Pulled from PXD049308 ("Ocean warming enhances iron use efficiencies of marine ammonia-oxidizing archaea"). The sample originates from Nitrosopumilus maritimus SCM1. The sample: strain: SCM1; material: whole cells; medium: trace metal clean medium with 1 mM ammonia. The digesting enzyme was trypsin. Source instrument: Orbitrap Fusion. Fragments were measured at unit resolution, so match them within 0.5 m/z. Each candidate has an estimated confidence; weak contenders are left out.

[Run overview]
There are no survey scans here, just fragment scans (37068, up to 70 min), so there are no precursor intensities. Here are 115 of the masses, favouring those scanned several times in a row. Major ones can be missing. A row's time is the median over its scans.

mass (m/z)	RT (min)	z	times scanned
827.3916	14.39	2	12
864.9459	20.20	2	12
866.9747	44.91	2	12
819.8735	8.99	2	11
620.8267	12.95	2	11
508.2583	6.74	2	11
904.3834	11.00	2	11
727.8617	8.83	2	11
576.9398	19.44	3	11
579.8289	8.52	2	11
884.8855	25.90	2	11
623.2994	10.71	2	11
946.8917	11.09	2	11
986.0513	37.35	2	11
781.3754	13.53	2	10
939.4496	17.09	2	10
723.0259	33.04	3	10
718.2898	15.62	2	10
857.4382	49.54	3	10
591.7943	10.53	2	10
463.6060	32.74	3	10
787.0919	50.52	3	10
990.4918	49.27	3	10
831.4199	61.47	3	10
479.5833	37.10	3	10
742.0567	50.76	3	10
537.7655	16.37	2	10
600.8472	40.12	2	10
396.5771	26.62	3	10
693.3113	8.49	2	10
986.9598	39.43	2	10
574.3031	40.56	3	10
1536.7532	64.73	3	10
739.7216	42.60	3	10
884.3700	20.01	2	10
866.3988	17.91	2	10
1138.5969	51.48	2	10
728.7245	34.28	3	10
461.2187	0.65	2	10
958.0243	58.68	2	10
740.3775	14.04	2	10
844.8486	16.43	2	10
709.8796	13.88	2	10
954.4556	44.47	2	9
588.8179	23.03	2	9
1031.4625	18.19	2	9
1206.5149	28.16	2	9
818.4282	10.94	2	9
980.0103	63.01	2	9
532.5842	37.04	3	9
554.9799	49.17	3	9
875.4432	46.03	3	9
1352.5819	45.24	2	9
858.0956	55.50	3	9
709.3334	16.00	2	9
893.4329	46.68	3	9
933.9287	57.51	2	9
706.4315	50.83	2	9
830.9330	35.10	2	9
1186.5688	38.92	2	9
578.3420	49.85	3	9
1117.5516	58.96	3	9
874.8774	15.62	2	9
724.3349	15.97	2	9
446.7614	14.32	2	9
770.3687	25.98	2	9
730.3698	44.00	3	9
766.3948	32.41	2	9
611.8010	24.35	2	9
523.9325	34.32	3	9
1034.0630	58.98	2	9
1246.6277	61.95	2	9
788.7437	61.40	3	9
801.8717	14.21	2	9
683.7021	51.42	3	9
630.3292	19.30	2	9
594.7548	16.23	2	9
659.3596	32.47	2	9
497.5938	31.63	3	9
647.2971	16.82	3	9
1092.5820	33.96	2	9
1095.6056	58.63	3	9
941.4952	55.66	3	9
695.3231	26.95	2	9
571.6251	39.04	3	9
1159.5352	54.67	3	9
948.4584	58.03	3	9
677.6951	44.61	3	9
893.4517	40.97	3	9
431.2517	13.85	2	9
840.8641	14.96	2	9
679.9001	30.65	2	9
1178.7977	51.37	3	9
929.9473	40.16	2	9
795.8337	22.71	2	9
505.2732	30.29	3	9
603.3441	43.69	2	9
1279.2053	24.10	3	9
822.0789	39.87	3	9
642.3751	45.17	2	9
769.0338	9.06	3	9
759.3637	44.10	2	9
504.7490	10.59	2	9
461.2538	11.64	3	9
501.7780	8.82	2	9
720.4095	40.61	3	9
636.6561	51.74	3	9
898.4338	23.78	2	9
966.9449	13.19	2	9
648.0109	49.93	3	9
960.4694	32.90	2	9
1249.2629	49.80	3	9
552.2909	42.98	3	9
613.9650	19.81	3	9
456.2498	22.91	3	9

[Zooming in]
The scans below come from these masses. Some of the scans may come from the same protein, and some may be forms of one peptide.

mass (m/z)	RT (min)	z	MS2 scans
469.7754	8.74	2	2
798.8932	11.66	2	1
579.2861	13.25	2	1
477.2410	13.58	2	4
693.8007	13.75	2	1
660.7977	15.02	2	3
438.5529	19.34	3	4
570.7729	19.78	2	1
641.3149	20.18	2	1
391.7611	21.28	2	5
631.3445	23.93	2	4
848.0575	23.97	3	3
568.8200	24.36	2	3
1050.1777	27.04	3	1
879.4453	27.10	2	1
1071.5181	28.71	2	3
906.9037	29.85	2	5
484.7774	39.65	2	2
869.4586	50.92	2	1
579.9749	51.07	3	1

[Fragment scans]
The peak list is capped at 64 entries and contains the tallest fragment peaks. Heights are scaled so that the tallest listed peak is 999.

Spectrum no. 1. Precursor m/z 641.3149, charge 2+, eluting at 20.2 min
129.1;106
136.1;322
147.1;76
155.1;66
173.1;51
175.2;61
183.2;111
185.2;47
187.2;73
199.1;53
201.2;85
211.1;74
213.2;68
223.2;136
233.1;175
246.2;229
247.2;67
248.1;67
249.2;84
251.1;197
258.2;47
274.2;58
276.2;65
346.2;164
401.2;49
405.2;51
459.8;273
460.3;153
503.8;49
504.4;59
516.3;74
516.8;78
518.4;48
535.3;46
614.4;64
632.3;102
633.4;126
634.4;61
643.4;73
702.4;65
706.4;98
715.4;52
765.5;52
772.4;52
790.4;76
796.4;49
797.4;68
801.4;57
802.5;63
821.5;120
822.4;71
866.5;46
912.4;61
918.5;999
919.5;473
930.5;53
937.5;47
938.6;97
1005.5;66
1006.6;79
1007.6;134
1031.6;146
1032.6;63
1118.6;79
What each peak is: y_1 (147.1) | y_2 (276.2) | y_3 (405.2) | y_4 (518.4) | y_6 (706.4) | y_7 (821.5) | y_8 (918.5) | y_8++ (459.8) | y_9 (1031.6) | y_9++ (516.3) | y_10 (1118.6) | b_2 (251.1) | b_9 (1006.6) | y_1-H2O (129.1) | y_2-H2O (258.2) | b_2-H2O (233.1) | b_3-H2O (346.2) | a_2 (223.2) | precursor-H2O++ (632.3) | y_7 iso1 (822.4) | y_8 iso1 (919.5) | y_9 iso1 (1032.6)
Candidate sequences: {"YSLPDSTLEEK": "99%"}
Protein: DNA polymerase II large subunit (polC, A9A3Z0)

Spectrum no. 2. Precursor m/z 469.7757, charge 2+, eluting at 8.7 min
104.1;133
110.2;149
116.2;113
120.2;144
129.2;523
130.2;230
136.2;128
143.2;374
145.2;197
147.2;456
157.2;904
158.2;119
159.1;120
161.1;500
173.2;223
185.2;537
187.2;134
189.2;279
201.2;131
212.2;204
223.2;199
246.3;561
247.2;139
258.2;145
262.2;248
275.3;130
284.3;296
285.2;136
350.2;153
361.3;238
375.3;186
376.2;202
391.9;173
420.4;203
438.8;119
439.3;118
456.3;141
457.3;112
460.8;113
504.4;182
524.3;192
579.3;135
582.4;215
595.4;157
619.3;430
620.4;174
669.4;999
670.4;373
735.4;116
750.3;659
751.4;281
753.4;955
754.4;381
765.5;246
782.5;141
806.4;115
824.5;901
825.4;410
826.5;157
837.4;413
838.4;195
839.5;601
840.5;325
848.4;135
What each peak is: y_1 (147.2) | y_2 (284.3) | y_5 (582.4) | y_6 (669.4) | y_7 (782.5) | y_7++ (391.9) | y_8 (839.5) | y_8++ (420.4) | b_2 (157.2) | y_7-NH3 (765.5) | a_2 (129.2) | precursor-H2O++ (460.8) | imm. H (110.2) | y_6 iso1 (670.4) | y_8 iso1 (840.5)
Candidate sequences: {"VGISINAHK": "99%"}
Protein: Uncharacterized protein (Nmar_0571, A9A254)

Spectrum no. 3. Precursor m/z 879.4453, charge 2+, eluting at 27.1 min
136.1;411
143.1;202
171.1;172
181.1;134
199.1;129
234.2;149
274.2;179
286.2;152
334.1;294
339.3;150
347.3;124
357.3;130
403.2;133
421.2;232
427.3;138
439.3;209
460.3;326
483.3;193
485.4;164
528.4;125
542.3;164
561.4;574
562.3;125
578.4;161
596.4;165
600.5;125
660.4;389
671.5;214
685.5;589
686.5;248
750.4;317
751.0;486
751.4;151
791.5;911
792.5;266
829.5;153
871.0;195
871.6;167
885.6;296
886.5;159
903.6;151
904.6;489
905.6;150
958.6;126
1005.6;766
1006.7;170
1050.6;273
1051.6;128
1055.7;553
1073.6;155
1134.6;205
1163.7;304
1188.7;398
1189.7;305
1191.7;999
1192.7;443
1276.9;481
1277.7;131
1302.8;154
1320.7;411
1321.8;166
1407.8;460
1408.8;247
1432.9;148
What each peak is: y_2 (234.2) | y_3 (347.3) | y_4 (460.3) | y_8 (871.6) | y_9 (958.6) | y_11 (1188.7) | y_14++ (750.4) | b_4-H2O (439.3) | a_5 (542.3) | y_6 or b_6 (685.5) | y_10 or b_10 (1073.6) | y_11 iso1 (1189.7)
Candidate sequences: {"EEPTIDDSSVPQIISK": "99%"}
Protein: DNA polymerase II large subunit (polC, A9A3Z0)

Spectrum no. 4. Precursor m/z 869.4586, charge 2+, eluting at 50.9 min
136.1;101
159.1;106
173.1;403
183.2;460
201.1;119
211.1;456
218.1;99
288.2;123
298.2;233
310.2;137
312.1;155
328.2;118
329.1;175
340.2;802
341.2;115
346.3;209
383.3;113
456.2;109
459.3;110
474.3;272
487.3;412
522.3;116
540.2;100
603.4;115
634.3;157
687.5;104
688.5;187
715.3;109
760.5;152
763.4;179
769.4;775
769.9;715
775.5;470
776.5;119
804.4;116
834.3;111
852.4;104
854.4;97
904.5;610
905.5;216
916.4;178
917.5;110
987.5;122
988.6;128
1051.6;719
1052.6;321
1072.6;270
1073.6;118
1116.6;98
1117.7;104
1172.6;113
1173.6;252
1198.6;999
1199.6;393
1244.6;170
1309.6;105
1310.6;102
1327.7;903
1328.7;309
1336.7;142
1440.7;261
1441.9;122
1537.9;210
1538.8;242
What each peak is: y_2 (218.1) | y_3 (346.3) | y_4 (474.3) | y_6 (688.5) | y_7 (775.5) | y_8 (904.5) | y_9 (1051.6) | y_10 (1198.6) | y_11 (1327.7) | y_12 (1440.7) | y_13 (1537.9) | y_13++ (769.4) | b_2 (201.1) | b_3 (298.2) | b_5 (540.2) | b_6 (687.5) | b_7 (834.3) | y_3-H2O (328.2) | y_3-NH3 (329.1) | y_4-H2O (456.2) | b_2-H2O (183.2) | b_5-H2O (522.3) | a_2 (173.1) | a_4 (383.3) | y_7 iso1 (776.5) | y_8 iso1 (905.5) | y_9 iso1 (1052.6) | y_10 iso1 (1199.6) | y_11 iso1 (1328.7) | y_12 iso1 (1441.9) | y_13 iso1 (1538.8)
Candidate sequences: {"SLPLEFFESTLQQAK": "99%"}
Protein: DNA polymerase II large subunit (polC, A9A3Z0)

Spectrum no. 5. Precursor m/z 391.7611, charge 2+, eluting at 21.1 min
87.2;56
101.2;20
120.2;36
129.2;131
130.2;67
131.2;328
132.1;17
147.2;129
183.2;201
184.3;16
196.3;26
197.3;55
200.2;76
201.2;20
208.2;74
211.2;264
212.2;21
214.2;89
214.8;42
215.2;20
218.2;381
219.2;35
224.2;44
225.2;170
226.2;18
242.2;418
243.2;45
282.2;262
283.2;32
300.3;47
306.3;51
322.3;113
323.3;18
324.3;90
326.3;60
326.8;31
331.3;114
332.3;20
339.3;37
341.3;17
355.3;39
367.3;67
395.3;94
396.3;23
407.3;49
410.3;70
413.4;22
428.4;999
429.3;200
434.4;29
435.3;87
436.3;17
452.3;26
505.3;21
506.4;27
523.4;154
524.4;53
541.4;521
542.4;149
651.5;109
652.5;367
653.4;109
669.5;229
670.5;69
What each peak is: y_1 (147.2) | y_2 (218.2) | y_3 (331.3) | y_4 (428.4) | y_4++ (214.8) | y_5 (541.4) | y_6 (669.5) | b_2 (242.2) | b_3 (355.3) | b_4 (452.3) | y_1-H2O (129.2) | y_2-H2O (200.2) | y_4-H2O (410.3) | y_5-H2O (523.4) | y_6-H2O (651.5) | y_6-NH3 (652.5) | b_2-H2O (224.2) | b_2-NH3 (225.2) | b_4-H2O (434.4) | b_4-NH3 (435.3) | a_2 (214.2) | y_4 iso1 (429.3) | b_4-NH3 iso1 (436.3) | y_5 iso1 (542.4) | y_6-NH3 iso1 (653.4) | y_6 iso1 (670.5)
Candidate sequences: {"IQLPLAK": "99%"}
Protein: Uncharacterized protein (Nmar_0571, A9A254)

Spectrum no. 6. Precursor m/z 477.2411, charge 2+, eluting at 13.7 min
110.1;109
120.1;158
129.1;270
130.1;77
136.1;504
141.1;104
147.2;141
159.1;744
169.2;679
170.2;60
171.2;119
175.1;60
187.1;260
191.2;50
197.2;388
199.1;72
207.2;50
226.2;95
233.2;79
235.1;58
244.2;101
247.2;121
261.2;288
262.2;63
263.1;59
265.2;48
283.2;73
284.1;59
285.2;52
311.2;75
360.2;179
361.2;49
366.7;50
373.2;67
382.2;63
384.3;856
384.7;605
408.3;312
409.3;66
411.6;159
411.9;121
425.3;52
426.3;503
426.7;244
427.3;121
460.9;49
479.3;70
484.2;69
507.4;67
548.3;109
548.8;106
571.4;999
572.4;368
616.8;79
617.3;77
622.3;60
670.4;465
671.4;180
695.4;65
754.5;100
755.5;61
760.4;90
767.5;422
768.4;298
What each peak is: y_1 (147.2) | y_2 (261.2) | y_3 (408.3) | y_4 (571.4) | y_5 (670.4) | y_6 (767.5) | y_6++ (384.3) | b_2 (187.1) | b_3 (284.1) | y_1-H2O (129.1) | y_2-NH3 (244.2) | b_2-H2O (169.2) | a_2 (159.1) | imm. F (120.1) | imm. Y (136.1) | y_3 iso1 (409.3) | y_4 iso1 (572.4) | y_5 iso1 (671.4)
Candidate sequences: {"DAPVYFNK": "99%"}
Protein: Small ribosomal subunit protein uS17 (rps17, A9A5I6)

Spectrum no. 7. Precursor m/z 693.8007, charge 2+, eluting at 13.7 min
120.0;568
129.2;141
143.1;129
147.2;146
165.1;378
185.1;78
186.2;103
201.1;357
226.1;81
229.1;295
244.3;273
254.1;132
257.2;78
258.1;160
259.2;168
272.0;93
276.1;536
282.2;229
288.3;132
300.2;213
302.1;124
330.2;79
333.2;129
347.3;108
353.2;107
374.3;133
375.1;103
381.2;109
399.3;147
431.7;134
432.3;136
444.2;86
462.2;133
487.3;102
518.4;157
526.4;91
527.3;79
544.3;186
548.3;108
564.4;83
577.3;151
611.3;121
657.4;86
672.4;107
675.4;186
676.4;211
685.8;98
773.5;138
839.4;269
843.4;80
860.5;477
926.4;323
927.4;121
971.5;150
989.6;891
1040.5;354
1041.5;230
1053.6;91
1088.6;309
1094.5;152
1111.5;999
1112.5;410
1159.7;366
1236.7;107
What each peak is: y_3 (333.2) | y_4 (462.2) | y_5 (577.3) | y_7 (839.4) | y_8 (926.4) | y_9 (1040.5) | y_10 (1111.5) | b_2 (276.1) | b_3 (347.3) | b_5 (548.3) | y_10-NH3 (1094.5) | b_2-H2O (258.1) | b_2-NH3 (259.2) | b_3-NH3 (330.2) | b_4-NH3 (444.2) | y_8 iso1 (927.4) | y_9 iso1 (1041.5) | y_10 iso1 (1112.5)
Candidate sequences: {"FQANSFDDETGR": "99%"}
Protein: DNA polymerase II large subunit (polC, A9A3Z0)

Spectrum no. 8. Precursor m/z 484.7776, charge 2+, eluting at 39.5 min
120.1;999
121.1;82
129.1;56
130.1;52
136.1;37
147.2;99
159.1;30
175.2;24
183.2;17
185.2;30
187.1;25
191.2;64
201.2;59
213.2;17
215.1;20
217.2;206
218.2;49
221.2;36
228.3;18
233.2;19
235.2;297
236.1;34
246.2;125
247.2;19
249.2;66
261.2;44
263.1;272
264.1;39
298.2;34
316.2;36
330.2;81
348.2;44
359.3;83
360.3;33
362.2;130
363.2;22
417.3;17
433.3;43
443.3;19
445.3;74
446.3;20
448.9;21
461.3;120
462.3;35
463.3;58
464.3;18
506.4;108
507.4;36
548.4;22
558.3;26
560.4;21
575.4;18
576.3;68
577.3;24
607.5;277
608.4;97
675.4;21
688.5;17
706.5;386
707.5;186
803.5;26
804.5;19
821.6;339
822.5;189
What each peak is: y_1 (147.2) | y_2 (246.2) | y_3 (359.3) | y_4 (506.4) | y_5 (607.5) | y_6 (706.5) | y_7 (821.6) | b_2 (263.1) | b_3 (362.2) | b_4 (463.3) | b_7 (822.5) | y_1-H2O (129.1) | y_2-H2O (228.3) | y_6-H2O (688.5) | y_7-H2O (803.5) | b_4-H2O (445.3) | a_2 (235.2) | b_3 iso1 (363.2) | b_4-H2O iso1 (446.3) | b_4 iso1 (464.3) | y_4 iso1 (507.4) | y_5 iso1 (608.4) | y_6 iso1 (707.5)
Candidate sequences: {"FDVTFLVK": "99%"}
Protein: Late embryogenesis abundant protein LEA-2 subgroup domain-containing protein (Nmar_1735, A9A2V4)

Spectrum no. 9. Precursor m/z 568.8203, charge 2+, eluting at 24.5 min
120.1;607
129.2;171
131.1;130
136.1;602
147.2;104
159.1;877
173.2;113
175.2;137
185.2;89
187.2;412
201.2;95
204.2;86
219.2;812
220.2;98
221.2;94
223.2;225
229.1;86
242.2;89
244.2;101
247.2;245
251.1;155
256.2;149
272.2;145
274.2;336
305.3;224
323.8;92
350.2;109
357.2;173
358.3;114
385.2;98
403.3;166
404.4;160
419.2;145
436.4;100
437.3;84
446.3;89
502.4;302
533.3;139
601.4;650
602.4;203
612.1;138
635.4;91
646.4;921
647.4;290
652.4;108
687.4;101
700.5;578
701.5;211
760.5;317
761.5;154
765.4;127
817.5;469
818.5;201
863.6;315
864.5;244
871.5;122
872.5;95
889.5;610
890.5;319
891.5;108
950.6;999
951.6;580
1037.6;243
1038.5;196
What each peak is: y_1 (175.2) | y_3 (403.3) | y_4 (502.4) | y_5 (601.4) | y_6 (700.5) | y_7 (863.6) | y_8 (950.6) | b_2 (187.2) | b_4 (437.3) | b_6 (635.4) | b_4-H2O (419.2) | a_2 (159.1) | b_3-H2O or y_2-H2O (256.2) | b_3 or y_2 (274.2) | imm. Y (136.1) | y_5 iso1 (602.4) | y_6 iso1 (701.5) | y_8 iso1 (951.6)
Candidate sequences: {"SVSYVVVEVR": "99%"}
Protein: Small ribosomal subunit protein uS17 (rps17, A9A5I6)

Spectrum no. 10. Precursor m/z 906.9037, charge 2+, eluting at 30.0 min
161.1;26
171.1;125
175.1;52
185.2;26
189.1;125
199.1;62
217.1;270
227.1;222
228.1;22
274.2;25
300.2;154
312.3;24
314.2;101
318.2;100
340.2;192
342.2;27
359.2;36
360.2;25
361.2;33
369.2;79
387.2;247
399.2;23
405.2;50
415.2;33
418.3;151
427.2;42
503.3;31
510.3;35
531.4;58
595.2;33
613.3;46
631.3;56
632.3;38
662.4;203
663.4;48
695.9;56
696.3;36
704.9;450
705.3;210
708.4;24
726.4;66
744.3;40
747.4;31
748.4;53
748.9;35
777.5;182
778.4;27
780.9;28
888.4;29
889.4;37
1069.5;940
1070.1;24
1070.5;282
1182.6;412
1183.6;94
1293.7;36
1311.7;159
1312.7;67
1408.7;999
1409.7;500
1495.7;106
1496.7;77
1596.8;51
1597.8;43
What each peak is: y_1 (175.1) | y_3 (418.3) | y_4 (531.4) | y_5 (662.4) | y_6 (777.5) | y_8 (1069.5) | y_9 (1182.6) | y_10 (1311.7) | y_11 (1408.7) | y_11++ (704.9) | y_12 (1495.7) | y_12++ (748.4) | y_13 (1596.8) | b_2 (217.1) | b_3 (318.2) | b_4 (405.2) | b_6 (631.3) | b_7 (744.3) | y_7-H2O (888.4) | y_10-H2O (1293.7) | y_11-H2O++ (695.9) | b_2-H2O (199.1) | b_3-H2O (300.2) | b_4-H2O (387.2) | b_6-H2O (613.3) | b_7-H2O (726.4) | a_2 (189.1) | y_5 iso1 (663.4) | y_6 iso1 (778.4) | y_9 iso1 (1183.6) | y_10 iso1 (1312.7) | y_11 iso1 (1409.7) | y_12 iso1 (1496.7) | y_13 iso1 (1597.8)
Candidate sequences: {"SETSPEIYEDMINER": "99%"}
Protein: Late embryogenesis abundant protein LEA-2 subgroup domain-containing protein (Nmar_1735, A9A2V4)

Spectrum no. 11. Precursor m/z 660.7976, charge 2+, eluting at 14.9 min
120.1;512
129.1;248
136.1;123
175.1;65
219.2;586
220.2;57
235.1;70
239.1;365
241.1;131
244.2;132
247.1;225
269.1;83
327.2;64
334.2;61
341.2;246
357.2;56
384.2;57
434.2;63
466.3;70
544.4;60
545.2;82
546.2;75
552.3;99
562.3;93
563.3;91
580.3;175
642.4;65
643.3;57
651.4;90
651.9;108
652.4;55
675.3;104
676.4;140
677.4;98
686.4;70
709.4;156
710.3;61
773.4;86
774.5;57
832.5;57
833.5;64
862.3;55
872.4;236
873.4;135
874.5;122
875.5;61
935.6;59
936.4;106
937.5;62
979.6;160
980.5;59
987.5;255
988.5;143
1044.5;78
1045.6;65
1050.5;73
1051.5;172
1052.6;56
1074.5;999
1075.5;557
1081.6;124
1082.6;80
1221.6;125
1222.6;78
What each peak is: y_1 (175.1) | y_3 (466.3) | y_4 (580.3) | y_5 (709.4) | y_6 (872.4) | y_7 (987.5) | y_8 (1074.5) | y_9 (1221.6) | b_2 (247.1) | b_3 (334.2) | y_4-H2O (562.3) | a_2 (219.2) | precursor-H2O++ (651.9) | imm. F (120.1) | imm. Y (136.1) | y_5 iso1 (710.3) | y_6 iso1 (873.4) | y_7 iso1 (988.5) | y_8 iso1 (1075.5) | y_9 iso1 (1222.6)
Candidate sequences: {"VFSDYENYQR": "99%"}
Protein: Coenzyme Q-binding protein COQ10 START domain-containing protein (Nmar_0772, A9A5F7)

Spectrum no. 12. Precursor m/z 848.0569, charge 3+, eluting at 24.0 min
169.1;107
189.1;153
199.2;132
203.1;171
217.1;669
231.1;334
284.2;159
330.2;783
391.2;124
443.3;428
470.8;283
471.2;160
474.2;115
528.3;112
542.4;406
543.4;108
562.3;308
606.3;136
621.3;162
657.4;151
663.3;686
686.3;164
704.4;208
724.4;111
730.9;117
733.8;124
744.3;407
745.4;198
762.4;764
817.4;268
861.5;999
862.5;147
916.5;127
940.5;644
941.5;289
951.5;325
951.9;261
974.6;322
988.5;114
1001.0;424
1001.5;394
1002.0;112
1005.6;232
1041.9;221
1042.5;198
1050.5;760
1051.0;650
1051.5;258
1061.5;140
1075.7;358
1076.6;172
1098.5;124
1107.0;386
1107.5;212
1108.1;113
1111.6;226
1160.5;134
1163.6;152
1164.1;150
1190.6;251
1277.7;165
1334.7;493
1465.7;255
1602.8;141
What each peak is: y_2 (284.2) | y_5 (657.4) | y_6 (744.3) | y_8 (940.5) | y_8++ (470.8) | y_10 (1111.6) | y_17++ (951.5) | y_19++ (1050.5) | y_20++ (1107.0) | y_21++ (1163.6) | b_2 (217.1) | b_3 (330.2) | b_4 (443.3) | b_15 (1602.8) | a_2 (189.1) | b_5 or y_4 (542.4) | y_18++ or b_19++ (1001.0) | y_19-NH3++ or y_19-H2O++ (1041.9) | y_6 iso1 (745.4) | y_8 iso1 (941.5)
Candidate sequences: {"SELIVVSGHYDC(+57.02)AGNPVSDEEHK": "99%"}
Protein: Uncharacterized protein (Nmar_0571, A9A254)

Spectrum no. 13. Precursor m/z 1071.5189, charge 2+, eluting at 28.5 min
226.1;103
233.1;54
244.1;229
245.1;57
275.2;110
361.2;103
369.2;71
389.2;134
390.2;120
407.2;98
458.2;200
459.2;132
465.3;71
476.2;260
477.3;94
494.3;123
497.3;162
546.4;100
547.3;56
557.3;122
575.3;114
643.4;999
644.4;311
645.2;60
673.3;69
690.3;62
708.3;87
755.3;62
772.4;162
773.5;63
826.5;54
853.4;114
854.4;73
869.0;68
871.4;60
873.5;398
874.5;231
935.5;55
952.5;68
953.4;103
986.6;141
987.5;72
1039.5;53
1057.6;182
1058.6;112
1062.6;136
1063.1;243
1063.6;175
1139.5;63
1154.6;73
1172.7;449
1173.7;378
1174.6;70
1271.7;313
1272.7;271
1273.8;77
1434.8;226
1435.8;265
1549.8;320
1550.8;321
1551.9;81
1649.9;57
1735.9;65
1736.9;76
What each peak is: y_2 (275.2) | y_5 (546.4) | y_6 (643.4) | y_7 (772.4) | y_8 (873.5) | y_9 (986.6) | y_10 (1057.6) | y_11 (1172.7) | y_12 (1271.7) | y_13 (1434.8) | y_14 (1549.8) | y_16 (1735.9) | b_2 (244.1) | b_3 (407.2) | b_4 (494.3) | b_6 (708.3) | b_7 (871.4) | y_10-H2O (1039.5) | y_11-H2O (1154.6) | b_2-H2O (226.1) | b_3-H2O (389.2) | b_4-H2O (476.2) | b_5-H2O (575.3) | b_6-H2O (690.3) | b_7-H2O (853.4) | b_8-H2O (952.5) | b_8-NH3 (953.4) | b_10-NH3 (1139.5) | precursor-H2O++ (1062.6) | y_6 iso1 (644.4) | y_7 iso1 (773.5) | y_8 iso1 (874.5) | y_9 iso1 (987.5) | y_10 iso1 (1058.6) | y_11 iso1 (1173.7) | y_12 iso1 (1272.7) | y_14 iso1 (1550.8) | y_16 iso1 (1736.9)
Candidate sequences: {"ENYSVDYVDAITEPGVDKK": "99%"}
Protein: Uncharacterized protein (Nmar_0571, A9A254)

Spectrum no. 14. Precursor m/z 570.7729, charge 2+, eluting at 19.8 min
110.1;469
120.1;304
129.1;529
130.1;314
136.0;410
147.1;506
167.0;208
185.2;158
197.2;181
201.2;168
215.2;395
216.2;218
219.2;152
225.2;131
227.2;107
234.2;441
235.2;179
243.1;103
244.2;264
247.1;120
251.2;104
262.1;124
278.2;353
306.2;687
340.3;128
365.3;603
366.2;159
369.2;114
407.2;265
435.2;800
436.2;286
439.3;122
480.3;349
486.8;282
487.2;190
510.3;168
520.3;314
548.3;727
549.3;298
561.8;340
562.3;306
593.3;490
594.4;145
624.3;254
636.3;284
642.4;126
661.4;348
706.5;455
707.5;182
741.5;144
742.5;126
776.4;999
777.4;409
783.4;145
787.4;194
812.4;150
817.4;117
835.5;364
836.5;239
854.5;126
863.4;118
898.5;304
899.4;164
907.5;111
What each peak is: y_1 (147.1) | y_2 (234.2) | y_3 (365.3) | y_4 (480.3) | y_5 (593.3) | y_6 (706.5) | y_7 (835.5) | y_8++ (486.8) | b_3 (306.2) | b_4 (435.2) | b_5 (548.3) | b_6 (661.4) | b_7 (776.4) | b_8 (907.5) | y_1-H2O (129.1) | a_3 (278.2) | a_4 (407.2) | precursor-H2O++ (561.8) | imm. H (110.1) | y_3 iso1 (366.2) | b_4 iso1 (436.2) | b_5 iso1 (549.3) | y_5 iso1 (594.4) | y_6 iso1 (707.5) | b_7 iso1 (777.4) | y_7 iso1 (836.5)
Candidate sequences: {"(-17.03)-QGHELLDMSK": "99%"}
Protein: SirA family protein (Nmar_0669, A9A476)

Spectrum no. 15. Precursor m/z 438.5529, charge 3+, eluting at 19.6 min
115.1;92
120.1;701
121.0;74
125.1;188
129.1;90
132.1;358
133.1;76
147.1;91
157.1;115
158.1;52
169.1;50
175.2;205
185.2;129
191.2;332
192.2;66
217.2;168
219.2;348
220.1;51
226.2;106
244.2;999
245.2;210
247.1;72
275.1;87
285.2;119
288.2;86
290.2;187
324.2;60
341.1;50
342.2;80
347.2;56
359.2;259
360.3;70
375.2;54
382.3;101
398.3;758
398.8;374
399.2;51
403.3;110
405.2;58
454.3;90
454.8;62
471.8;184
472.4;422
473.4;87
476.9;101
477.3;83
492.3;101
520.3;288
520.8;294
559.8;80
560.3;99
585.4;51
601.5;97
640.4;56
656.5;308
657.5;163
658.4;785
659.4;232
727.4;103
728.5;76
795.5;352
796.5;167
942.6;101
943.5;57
What each peak is: y_1 (175.2) | y_2 (288.2) | y_3 (359.2) | y_4 (472.4) | y_5 (601.5) | y_6 (658.4) | y_7 (795.5) | y_7++ (398.3) | y_8 (942.6) | y_8++ (471.8) | y_9++ (520.3) | b_2 (275.1) | y_1-H2O (157.1) | y_3-NH3 (342.2) | y_4-H2O (454.3) | y_6-H2O (640.4) | a_2 (247.1) | imm. F (120.1) | y_3 iso1 (360.3) | y_4 iso1 (473.4) | y_6 iso1 (659.4) | y_7 iso1 (796.5) | y_8 iso1 (943.5)
Candidate sequences: {"NC(+57.02)PFHGELAIR": "99%"}
Protein: Small ribosomal subunit protein uS17 (rps17, A9A5I6)

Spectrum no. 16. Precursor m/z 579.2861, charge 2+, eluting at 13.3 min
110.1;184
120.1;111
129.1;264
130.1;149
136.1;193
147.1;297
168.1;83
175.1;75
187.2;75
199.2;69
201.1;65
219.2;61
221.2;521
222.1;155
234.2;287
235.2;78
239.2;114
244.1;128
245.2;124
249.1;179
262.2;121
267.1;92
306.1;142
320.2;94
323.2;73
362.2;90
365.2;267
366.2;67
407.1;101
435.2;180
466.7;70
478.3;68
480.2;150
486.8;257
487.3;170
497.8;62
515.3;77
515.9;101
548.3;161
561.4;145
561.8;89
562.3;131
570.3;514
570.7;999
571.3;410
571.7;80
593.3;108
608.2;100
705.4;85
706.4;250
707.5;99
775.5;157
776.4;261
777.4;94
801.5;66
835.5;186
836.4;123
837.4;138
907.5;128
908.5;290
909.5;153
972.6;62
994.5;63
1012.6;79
Relative to scan 14, the neutral mass is about 17.03 Da heavier. Recurring here: scan 14's y_1, y_2, y_3, y_4, y_5, y_6, y_7 and y_8++. Shifted by that mass: scan 14's b_3 to 323.2.
What each peak is: y_1 (147.1) | y_2 (234.2) | y_3 (365.2) | y_4 (480.2) | y_5 (593.3) | y_6 (706.4) | y_7 (835.5) | y_8 (972.6) | y_8++ (486.8) | y_9++ (515.3) | b_3 (323.2) | y_1-H2O (129.1) | y_9-NH3 (1012.6) | b_2-H2O (168.1) | b_3-NH3 (306.1) | b_4-NH3 (435.2) | b_5-NH3 (548.3) | b_7-H2O (775.5) | b_7-NH3 (776.4) | b_8-NH3 (907.5) | b_9-NH3 (994.5) | precursor-H2O++ (570.3) | imm. H (110.1) | y_3 iso1 (366.2) | y_6 iso1 (707.5) | b_7-NH3 iso1 (777.4) | y_7 iso1 (836.4)
Candidate sequences: {"QGHELLDMSK": "99%"}
Protein: SirA family protein (Nmar_0669, A9A476)

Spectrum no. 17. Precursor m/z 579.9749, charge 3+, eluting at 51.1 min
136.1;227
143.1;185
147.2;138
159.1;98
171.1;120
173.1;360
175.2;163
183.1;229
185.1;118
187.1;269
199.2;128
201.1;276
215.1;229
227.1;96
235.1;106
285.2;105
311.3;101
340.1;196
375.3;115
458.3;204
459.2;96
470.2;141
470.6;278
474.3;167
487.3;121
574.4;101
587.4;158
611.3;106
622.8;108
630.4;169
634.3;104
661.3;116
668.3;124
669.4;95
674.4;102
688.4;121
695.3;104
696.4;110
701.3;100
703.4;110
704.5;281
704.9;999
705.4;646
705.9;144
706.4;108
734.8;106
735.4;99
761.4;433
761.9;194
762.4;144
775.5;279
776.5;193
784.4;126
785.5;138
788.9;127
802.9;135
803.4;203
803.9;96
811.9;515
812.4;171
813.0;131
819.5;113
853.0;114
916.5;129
The same neutral mass as scan 4, at another charge and at about the same time. Recurring here: scan 4's b_2, y_4, y_6 and y_7.
What each peak is: y_1 (147.2) | y_4 (474.3) | y_5 (587.4) | y_6 (688.4) | y_7 (775.5) | b_2 (201.1) | b_13++ (761.4) | b_2-H2O (183.1) | a_2 (173.1)
Candidate sequences: {"SLPLEFFESTLQQAK": "99%"}
Protein: DNA polymerase II large subunit (polC, A9A3Z0)

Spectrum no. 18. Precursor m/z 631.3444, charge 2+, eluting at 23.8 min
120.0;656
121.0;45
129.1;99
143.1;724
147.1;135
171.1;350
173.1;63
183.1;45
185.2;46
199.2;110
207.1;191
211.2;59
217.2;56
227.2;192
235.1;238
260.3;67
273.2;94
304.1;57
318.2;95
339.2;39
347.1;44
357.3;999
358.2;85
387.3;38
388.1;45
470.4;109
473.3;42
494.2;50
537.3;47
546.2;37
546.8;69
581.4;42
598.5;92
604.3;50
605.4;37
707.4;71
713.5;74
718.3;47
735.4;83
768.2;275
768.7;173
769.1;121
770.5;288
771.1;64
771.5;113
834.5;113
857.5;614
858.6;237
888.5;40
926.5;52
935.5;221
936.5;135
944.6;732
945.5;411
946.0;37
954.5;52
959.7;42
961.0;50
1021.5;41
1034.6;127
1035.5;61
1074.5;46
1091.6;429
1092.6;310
What each peak is: y_1 (147.1) | y_2 (260.3) | y_3 (357.3) | y_4 (470.4) | y_5 (598.5) | y_6 (713.5) | y_7 (770.5) | y_8 (857.5) | y_9 (944.6) | y_10 (1091.6) | y_10++ (546.2) | b_2 (171.1) | b_3 (318.2) | y_1-H2O (129.1) | y_5-NH3 (581.4) | y_9-H2O (926.5) | y_10-NH3 (1074.5) | b_4-H2O (387.3) | b_9-NH3 (888.5) | a_2 (143.1) | imm. F (120.0) | y_3 iso1 (358.2) | y_8 iso1 (858.6) | y_9 iso1 (945.5) | y_10 iso1 (1092.6)
Candidate sequences: {"AVFSSGDQIPLK": "99%"}
Protein: Late embryogenesis abundant protein LEA-2 subgroup domain-containing protein (Nmar_1735, A9A2V4)

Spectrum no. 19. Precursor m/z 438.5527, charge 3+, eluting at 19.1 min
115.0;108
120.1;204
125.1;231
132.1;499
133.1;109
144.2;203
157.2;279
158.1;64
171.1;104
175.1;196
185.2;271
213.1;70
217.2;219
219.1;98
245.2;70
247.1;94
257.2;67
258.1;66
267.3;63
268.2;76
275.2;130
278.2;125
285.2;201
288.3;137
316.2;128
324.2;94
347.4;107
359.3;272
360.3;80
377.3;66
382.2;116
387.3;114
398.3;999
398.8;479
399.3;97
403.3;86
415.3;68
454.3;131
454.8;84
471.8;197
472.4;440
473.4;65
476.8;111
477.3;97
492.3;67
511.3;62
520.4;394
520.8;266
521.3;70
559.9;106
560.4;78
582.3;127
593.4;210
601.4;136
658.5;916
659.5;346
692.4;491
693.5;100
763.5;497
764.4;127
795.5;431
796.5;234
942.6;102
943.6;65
Same precursor as scan 15 and at about the same time. The peaks in common include scan 15's y_4, y_5, y_6, y_7, y_7++, y_8, y_8++ and y_9++.
What each peak is: y_1 (175.1) | y_2 (288.3) | y_3 (359.3) | y_4 (472.4) | y_5 (601.4) | y_6 (658.5) | y_7 (795.5) | y_7++ (398.3) | y_8 (942.6) | y_8++ (471.8) | y_9++ (520.4) | b_2 (275.2) | y_1-H2O (157.2) | y_4-H2O (454.3) | y_9-H2O++ (511.3) | b_2-H2O (257.2) | a_2 (247.1) | imm. F (120.1) | y_3 iso1 (360.3) | y_4 iso1 (473.4) | y_6 iso1 (659.5) | y_7 iso1 (796.5) | y_8 iso1 (943.6)
Candidate sequences: {"NC(+57.02)PFHGELAIR": "99%"}
Protein: Small ribosomal subunit protein uS17 (rps17, A9A5I6)

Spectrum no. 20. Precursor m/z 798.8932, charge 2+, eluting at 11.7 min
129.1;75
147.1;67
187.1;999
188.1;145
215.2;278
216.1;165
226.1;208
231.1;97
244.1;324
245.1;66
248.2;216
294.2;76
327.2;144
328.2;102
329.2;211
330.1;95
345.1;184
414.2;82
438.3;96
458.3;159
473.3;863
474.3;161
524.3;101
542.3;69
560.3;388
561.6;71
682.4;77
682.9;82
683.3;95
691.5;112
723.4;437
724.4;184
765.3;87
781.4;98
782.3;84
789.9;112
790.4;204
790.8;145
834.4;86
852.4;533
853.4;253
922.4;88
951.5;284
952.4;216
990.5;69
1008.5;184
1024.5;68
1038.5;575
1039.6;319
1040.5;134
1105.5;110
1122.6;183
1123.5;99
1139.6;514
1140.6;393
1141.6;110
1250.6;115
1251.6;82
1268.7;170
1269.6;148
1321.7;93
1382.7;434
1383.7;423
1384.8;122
What each peak is: y_1 (147.1) | y_2 (248.2) | y_4 (473.3) | y_5 (560.3) | y_6 (723.4) | y_7 (852.4) | y_8 (951.5) | y_9 (1038.5) | y_10 (1139.6) | y_11 (1268.7) | y_12 (1382.7) | b_2 (215.2) | b_3 (329.2) | b_4 (458.3) | y_1-H2O (129.1) | y_2-NH3 (231.1) | y_7-H2O (834.4) | y_10-NH3 (1122.6) | y_11-H2O (1250.6) | y_12-H2O++ (682.9) | a_2 (187.1) | precursor-H2O++ (789.9) | y_4 iso1 (474.3) | y_6 iso1 (724.4) | y_7 iso1 (853.4) | y_8 iso1 (952.4) | y_9 iso1 (1039.6) | y_10-NH3 iso1 (1123.5) | y_10 iso1 (1140.6) | y_11-H2O iso1 (1251.6) | y_11 iso1 (1269.6) | y_12 iso1 (1383.7)
Candidate sequences: {"TINETSVEYSPQTK": "98%"}
Protein: DNA polymerase II large subunit (polC, A9A3Z0)

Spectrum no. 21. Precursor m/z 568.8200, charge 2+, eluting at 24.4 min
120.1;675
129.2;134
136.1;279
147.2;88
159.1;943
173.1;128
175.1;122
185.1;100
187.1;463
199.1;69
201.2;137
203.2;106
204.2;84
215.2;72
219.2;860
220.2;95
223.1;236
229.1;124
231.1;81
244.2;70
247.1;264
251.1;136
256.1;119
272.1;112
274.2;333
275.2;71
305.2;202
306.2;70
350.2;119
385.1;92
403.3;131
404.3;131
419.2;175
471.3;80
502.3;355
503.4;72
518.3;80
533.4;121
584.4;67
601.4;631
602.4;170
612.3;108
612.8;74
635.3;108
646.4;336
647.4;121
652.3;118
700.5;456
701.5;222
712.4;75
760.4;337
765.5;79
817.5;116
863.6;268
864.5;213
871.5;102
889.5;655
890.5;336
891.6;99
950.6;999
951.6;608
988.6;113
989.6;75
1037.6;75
The same precursor as scan 9 and at about the same time. Recurring here: that scan's b_6, y_1, y_3, y_4, y_5, y_6, y_7 and y_8.
What each peak is: y_1 (175.1) | y_3 (403.3) | y_4 (502.3) | y_5 (601.4) | y_6 (700.5) | y_7 (863.6) | y_8 (950.6) | b_2 (187.1) | b_6 (635.3) | y_5-NH3 (584.4) | b_3-H2O (256.1) | b_4-H2O (419.2) | b_5-H2O (518.3) | a_2 (159.1) | y_2 or b_3 (274.2) | imm. Y (136.1) | y_4 iso1 (503.4) | y_5 iso1 (602.4) | y_6 iso1 (701.5) | y_8 iso1 (951.6)
Candidate sequences: {"SVSYVVVEVR": "99%"}
Protein: Small ribosomal subunit protein uS17 (rps17, A9A5I6)

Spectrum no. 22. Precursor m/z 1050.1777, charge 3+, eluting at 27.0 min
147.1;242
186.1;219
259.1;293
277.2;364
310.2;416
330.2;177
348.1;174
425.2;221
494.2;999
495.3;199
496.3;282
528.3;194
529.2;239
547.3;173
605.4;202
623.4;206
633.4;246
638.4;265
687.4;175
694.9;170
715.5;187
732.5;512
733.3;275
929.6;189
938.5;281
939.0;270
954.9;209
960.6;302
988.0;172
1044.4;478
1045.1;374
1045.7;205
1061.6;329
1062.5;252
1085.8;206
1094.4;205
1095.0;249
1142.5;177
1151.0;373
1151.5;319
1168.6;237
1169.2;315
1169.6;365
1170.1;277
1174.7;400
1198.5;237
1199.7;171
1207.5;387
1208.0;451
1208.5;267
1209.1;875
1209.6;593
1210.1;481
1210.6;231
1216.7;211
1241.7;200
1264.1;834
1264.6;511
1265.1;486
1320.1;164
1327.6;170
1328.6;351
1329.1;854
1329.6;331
What each peak is: y_8 (960.6) | y_9 (1061.6) | y_10 (1174.7) | y_22++ (1209.1) | y_26+++ (954.9) | b_4 (425.2) | b_5 (496.3) | b_6 (633.4) | b_7 (732.5) | b_13++ (687.4) | b_19++ (988.0) | b_21++ (1095.0) | y_3-NH3 (330.2) | a_6 (605.4) | y_1 or a_2 (147.1) | b_7 iso1 (733.3) | y_9 iso1 (1062.5)
Candidate sequences: {"SSIHAHVPGC(+57.02)IDVESGDNVLTAEC(+57.02)RPISK": "90%"}
Protein: Small ribosomal subunit protein uS17 (rps17, A9A5I6)

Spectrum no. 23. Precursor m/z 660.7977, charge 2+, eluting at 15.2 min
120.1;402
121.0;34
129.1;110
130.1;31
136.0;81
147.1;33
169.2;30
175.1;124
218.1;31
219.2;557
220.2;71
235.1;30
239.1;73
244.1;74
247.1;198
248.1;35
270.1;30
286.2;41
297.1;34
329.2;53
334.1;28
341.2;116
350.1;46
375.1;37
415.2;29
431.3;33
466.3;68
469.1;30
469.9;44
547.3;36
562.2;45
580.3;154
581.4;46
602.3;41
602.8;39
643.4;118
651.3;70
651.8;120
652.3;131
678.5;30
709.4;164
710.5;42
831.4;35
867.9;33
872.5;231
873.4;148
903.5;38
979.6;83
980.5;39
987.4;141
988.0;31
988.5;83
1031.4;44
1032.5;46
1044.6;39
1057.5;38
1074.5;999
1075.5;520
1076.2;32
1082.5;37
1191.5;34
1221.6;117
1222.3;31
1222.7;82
Same precursor as scan 11 and at about the same time. Recurring here: scan 11's y_1, y_3, y_4, y_5, y_6, y_7, y_8 and y_9.
What each peak is: y_1 (175.1) | y_3 (466.3) | y_4 (580.3) | y_5 (709.4) | y_6 (872.5) | y_7 (987.4) | y_8 (1074.5) | y_9 (1221.6) | b_2 (247.1) | b_3 (334.1) | y_2-NH3 (286.2) | y_4-H2O (562.2) | y_8-NH3 (1057.5) | b_4-H2O (431.3) | a_2 (219.2) | precursor-H2O++ (651.8) | imm. F (120.1) | imm. Y (136.0) | y_4 iso1 (581.4) | y_5 iso1 (710.5) | y_6 iso1 (873.4) | y_8 iso1 (1075.5)
Candidate sequences: {"VFSDYENYQR": "99%"}
Protein: Coenzyme Q-binding protein COQ10 START domain-containing protein (Nmar_0772, A9A5F7)

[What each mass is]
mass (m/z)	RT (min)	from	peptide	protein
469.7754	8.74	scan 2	VGISINAHK	Uncharacterized protein (A9A254)
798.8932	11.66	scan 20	TINETSVEYSPQTK	polC
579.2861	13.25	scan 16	QGHELLDMSK	SirA family protein (A9A476)
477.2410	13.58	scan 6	DAPVYFNK	rps17
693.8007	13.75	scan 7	FQANSFDDETGR	polC
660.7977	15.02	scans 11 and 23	VFSDYENYQR	Coenzyme Q-binding protein COQ10 START domain-containing protein (A9A5F7)
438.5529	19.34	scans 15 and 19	NC(+57.02)PFHGELAIR	rps17
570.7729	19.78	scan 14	(-17.03)-QGHELLDMSK	SirA family protein (A9A476)
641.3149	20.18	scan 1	YSLPDSTLEEK	polC
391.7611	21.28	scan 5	IQLPLAK	Uncharacterized protein (A9A254)
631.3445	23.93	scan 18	AVFSSGDQIPLK	Late embryogenesis abundant protein LEA-2 subgroup domain-containing protein (A9A2V4)
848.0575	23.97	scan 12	SELIVVSGHYDC(+57.02)AGNPVSDEEHK	Uncharacterized protein (A9A254)
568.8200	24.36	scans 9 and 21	SVSYVVVEVR	rps17
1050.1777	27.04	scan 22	SSIHAHVPGC(+57.02)IDVESGDNVLTAEC(+57.02)RPISK	rps17
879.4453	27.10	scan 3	EEPTIDDSSVPQIISK	polC
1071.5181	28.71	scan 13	ENYSVDYVDAITEPGVDKK	Uncharacterized protein (A9A254)
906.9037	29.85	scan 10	SETSPEIYEDMINER	Late embryogenesis abundant protein LEA-2 subgroup domain-containing protein (A9A2V4)
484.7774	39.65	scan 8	FDVTFLVK	Late embryogenesis abundant protein LEA-2 subgroup domain-containing protein (A9A2V4)
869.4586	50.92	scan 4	SLPLEFFESTLQQAK	polC
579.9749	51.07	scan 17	SLPLEFFESTLQQAK	polC

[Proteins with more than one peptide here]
- Scans 1, 3, 4, 7, 17 and 20: 5 peptides of DNA polymerase II large subunit (polC, A9A3Z0). These scans cover residues 100-110, 184-195, 507-520, 554-569 and 935-949 of its 1125 residues.
- Scans 2, 5, 12 and 13: 4 peptides of Uncharacterized protein (Nmar_0571, A9A254). These scans cover residues 17-23, 27-45 and 59-90 of its 123 residues.
- Scans 6, 9, 15, 19, 21 and 22: 4 peptides of Small ribosomal subunit protein uS17 (rps17, A9A5I6). These scans cover residues 20-30, 52-59 and 68-106 of its 107 residues.
- Scans 8, 10 and 18: 3 peptides of Late embryogenesis abundant protein LEA-2 subgroup domain-containing protein (Nmar_1735, A9A2V4). These scans cover residues 58-65, 104-115 and 123-137 of its 164 residues.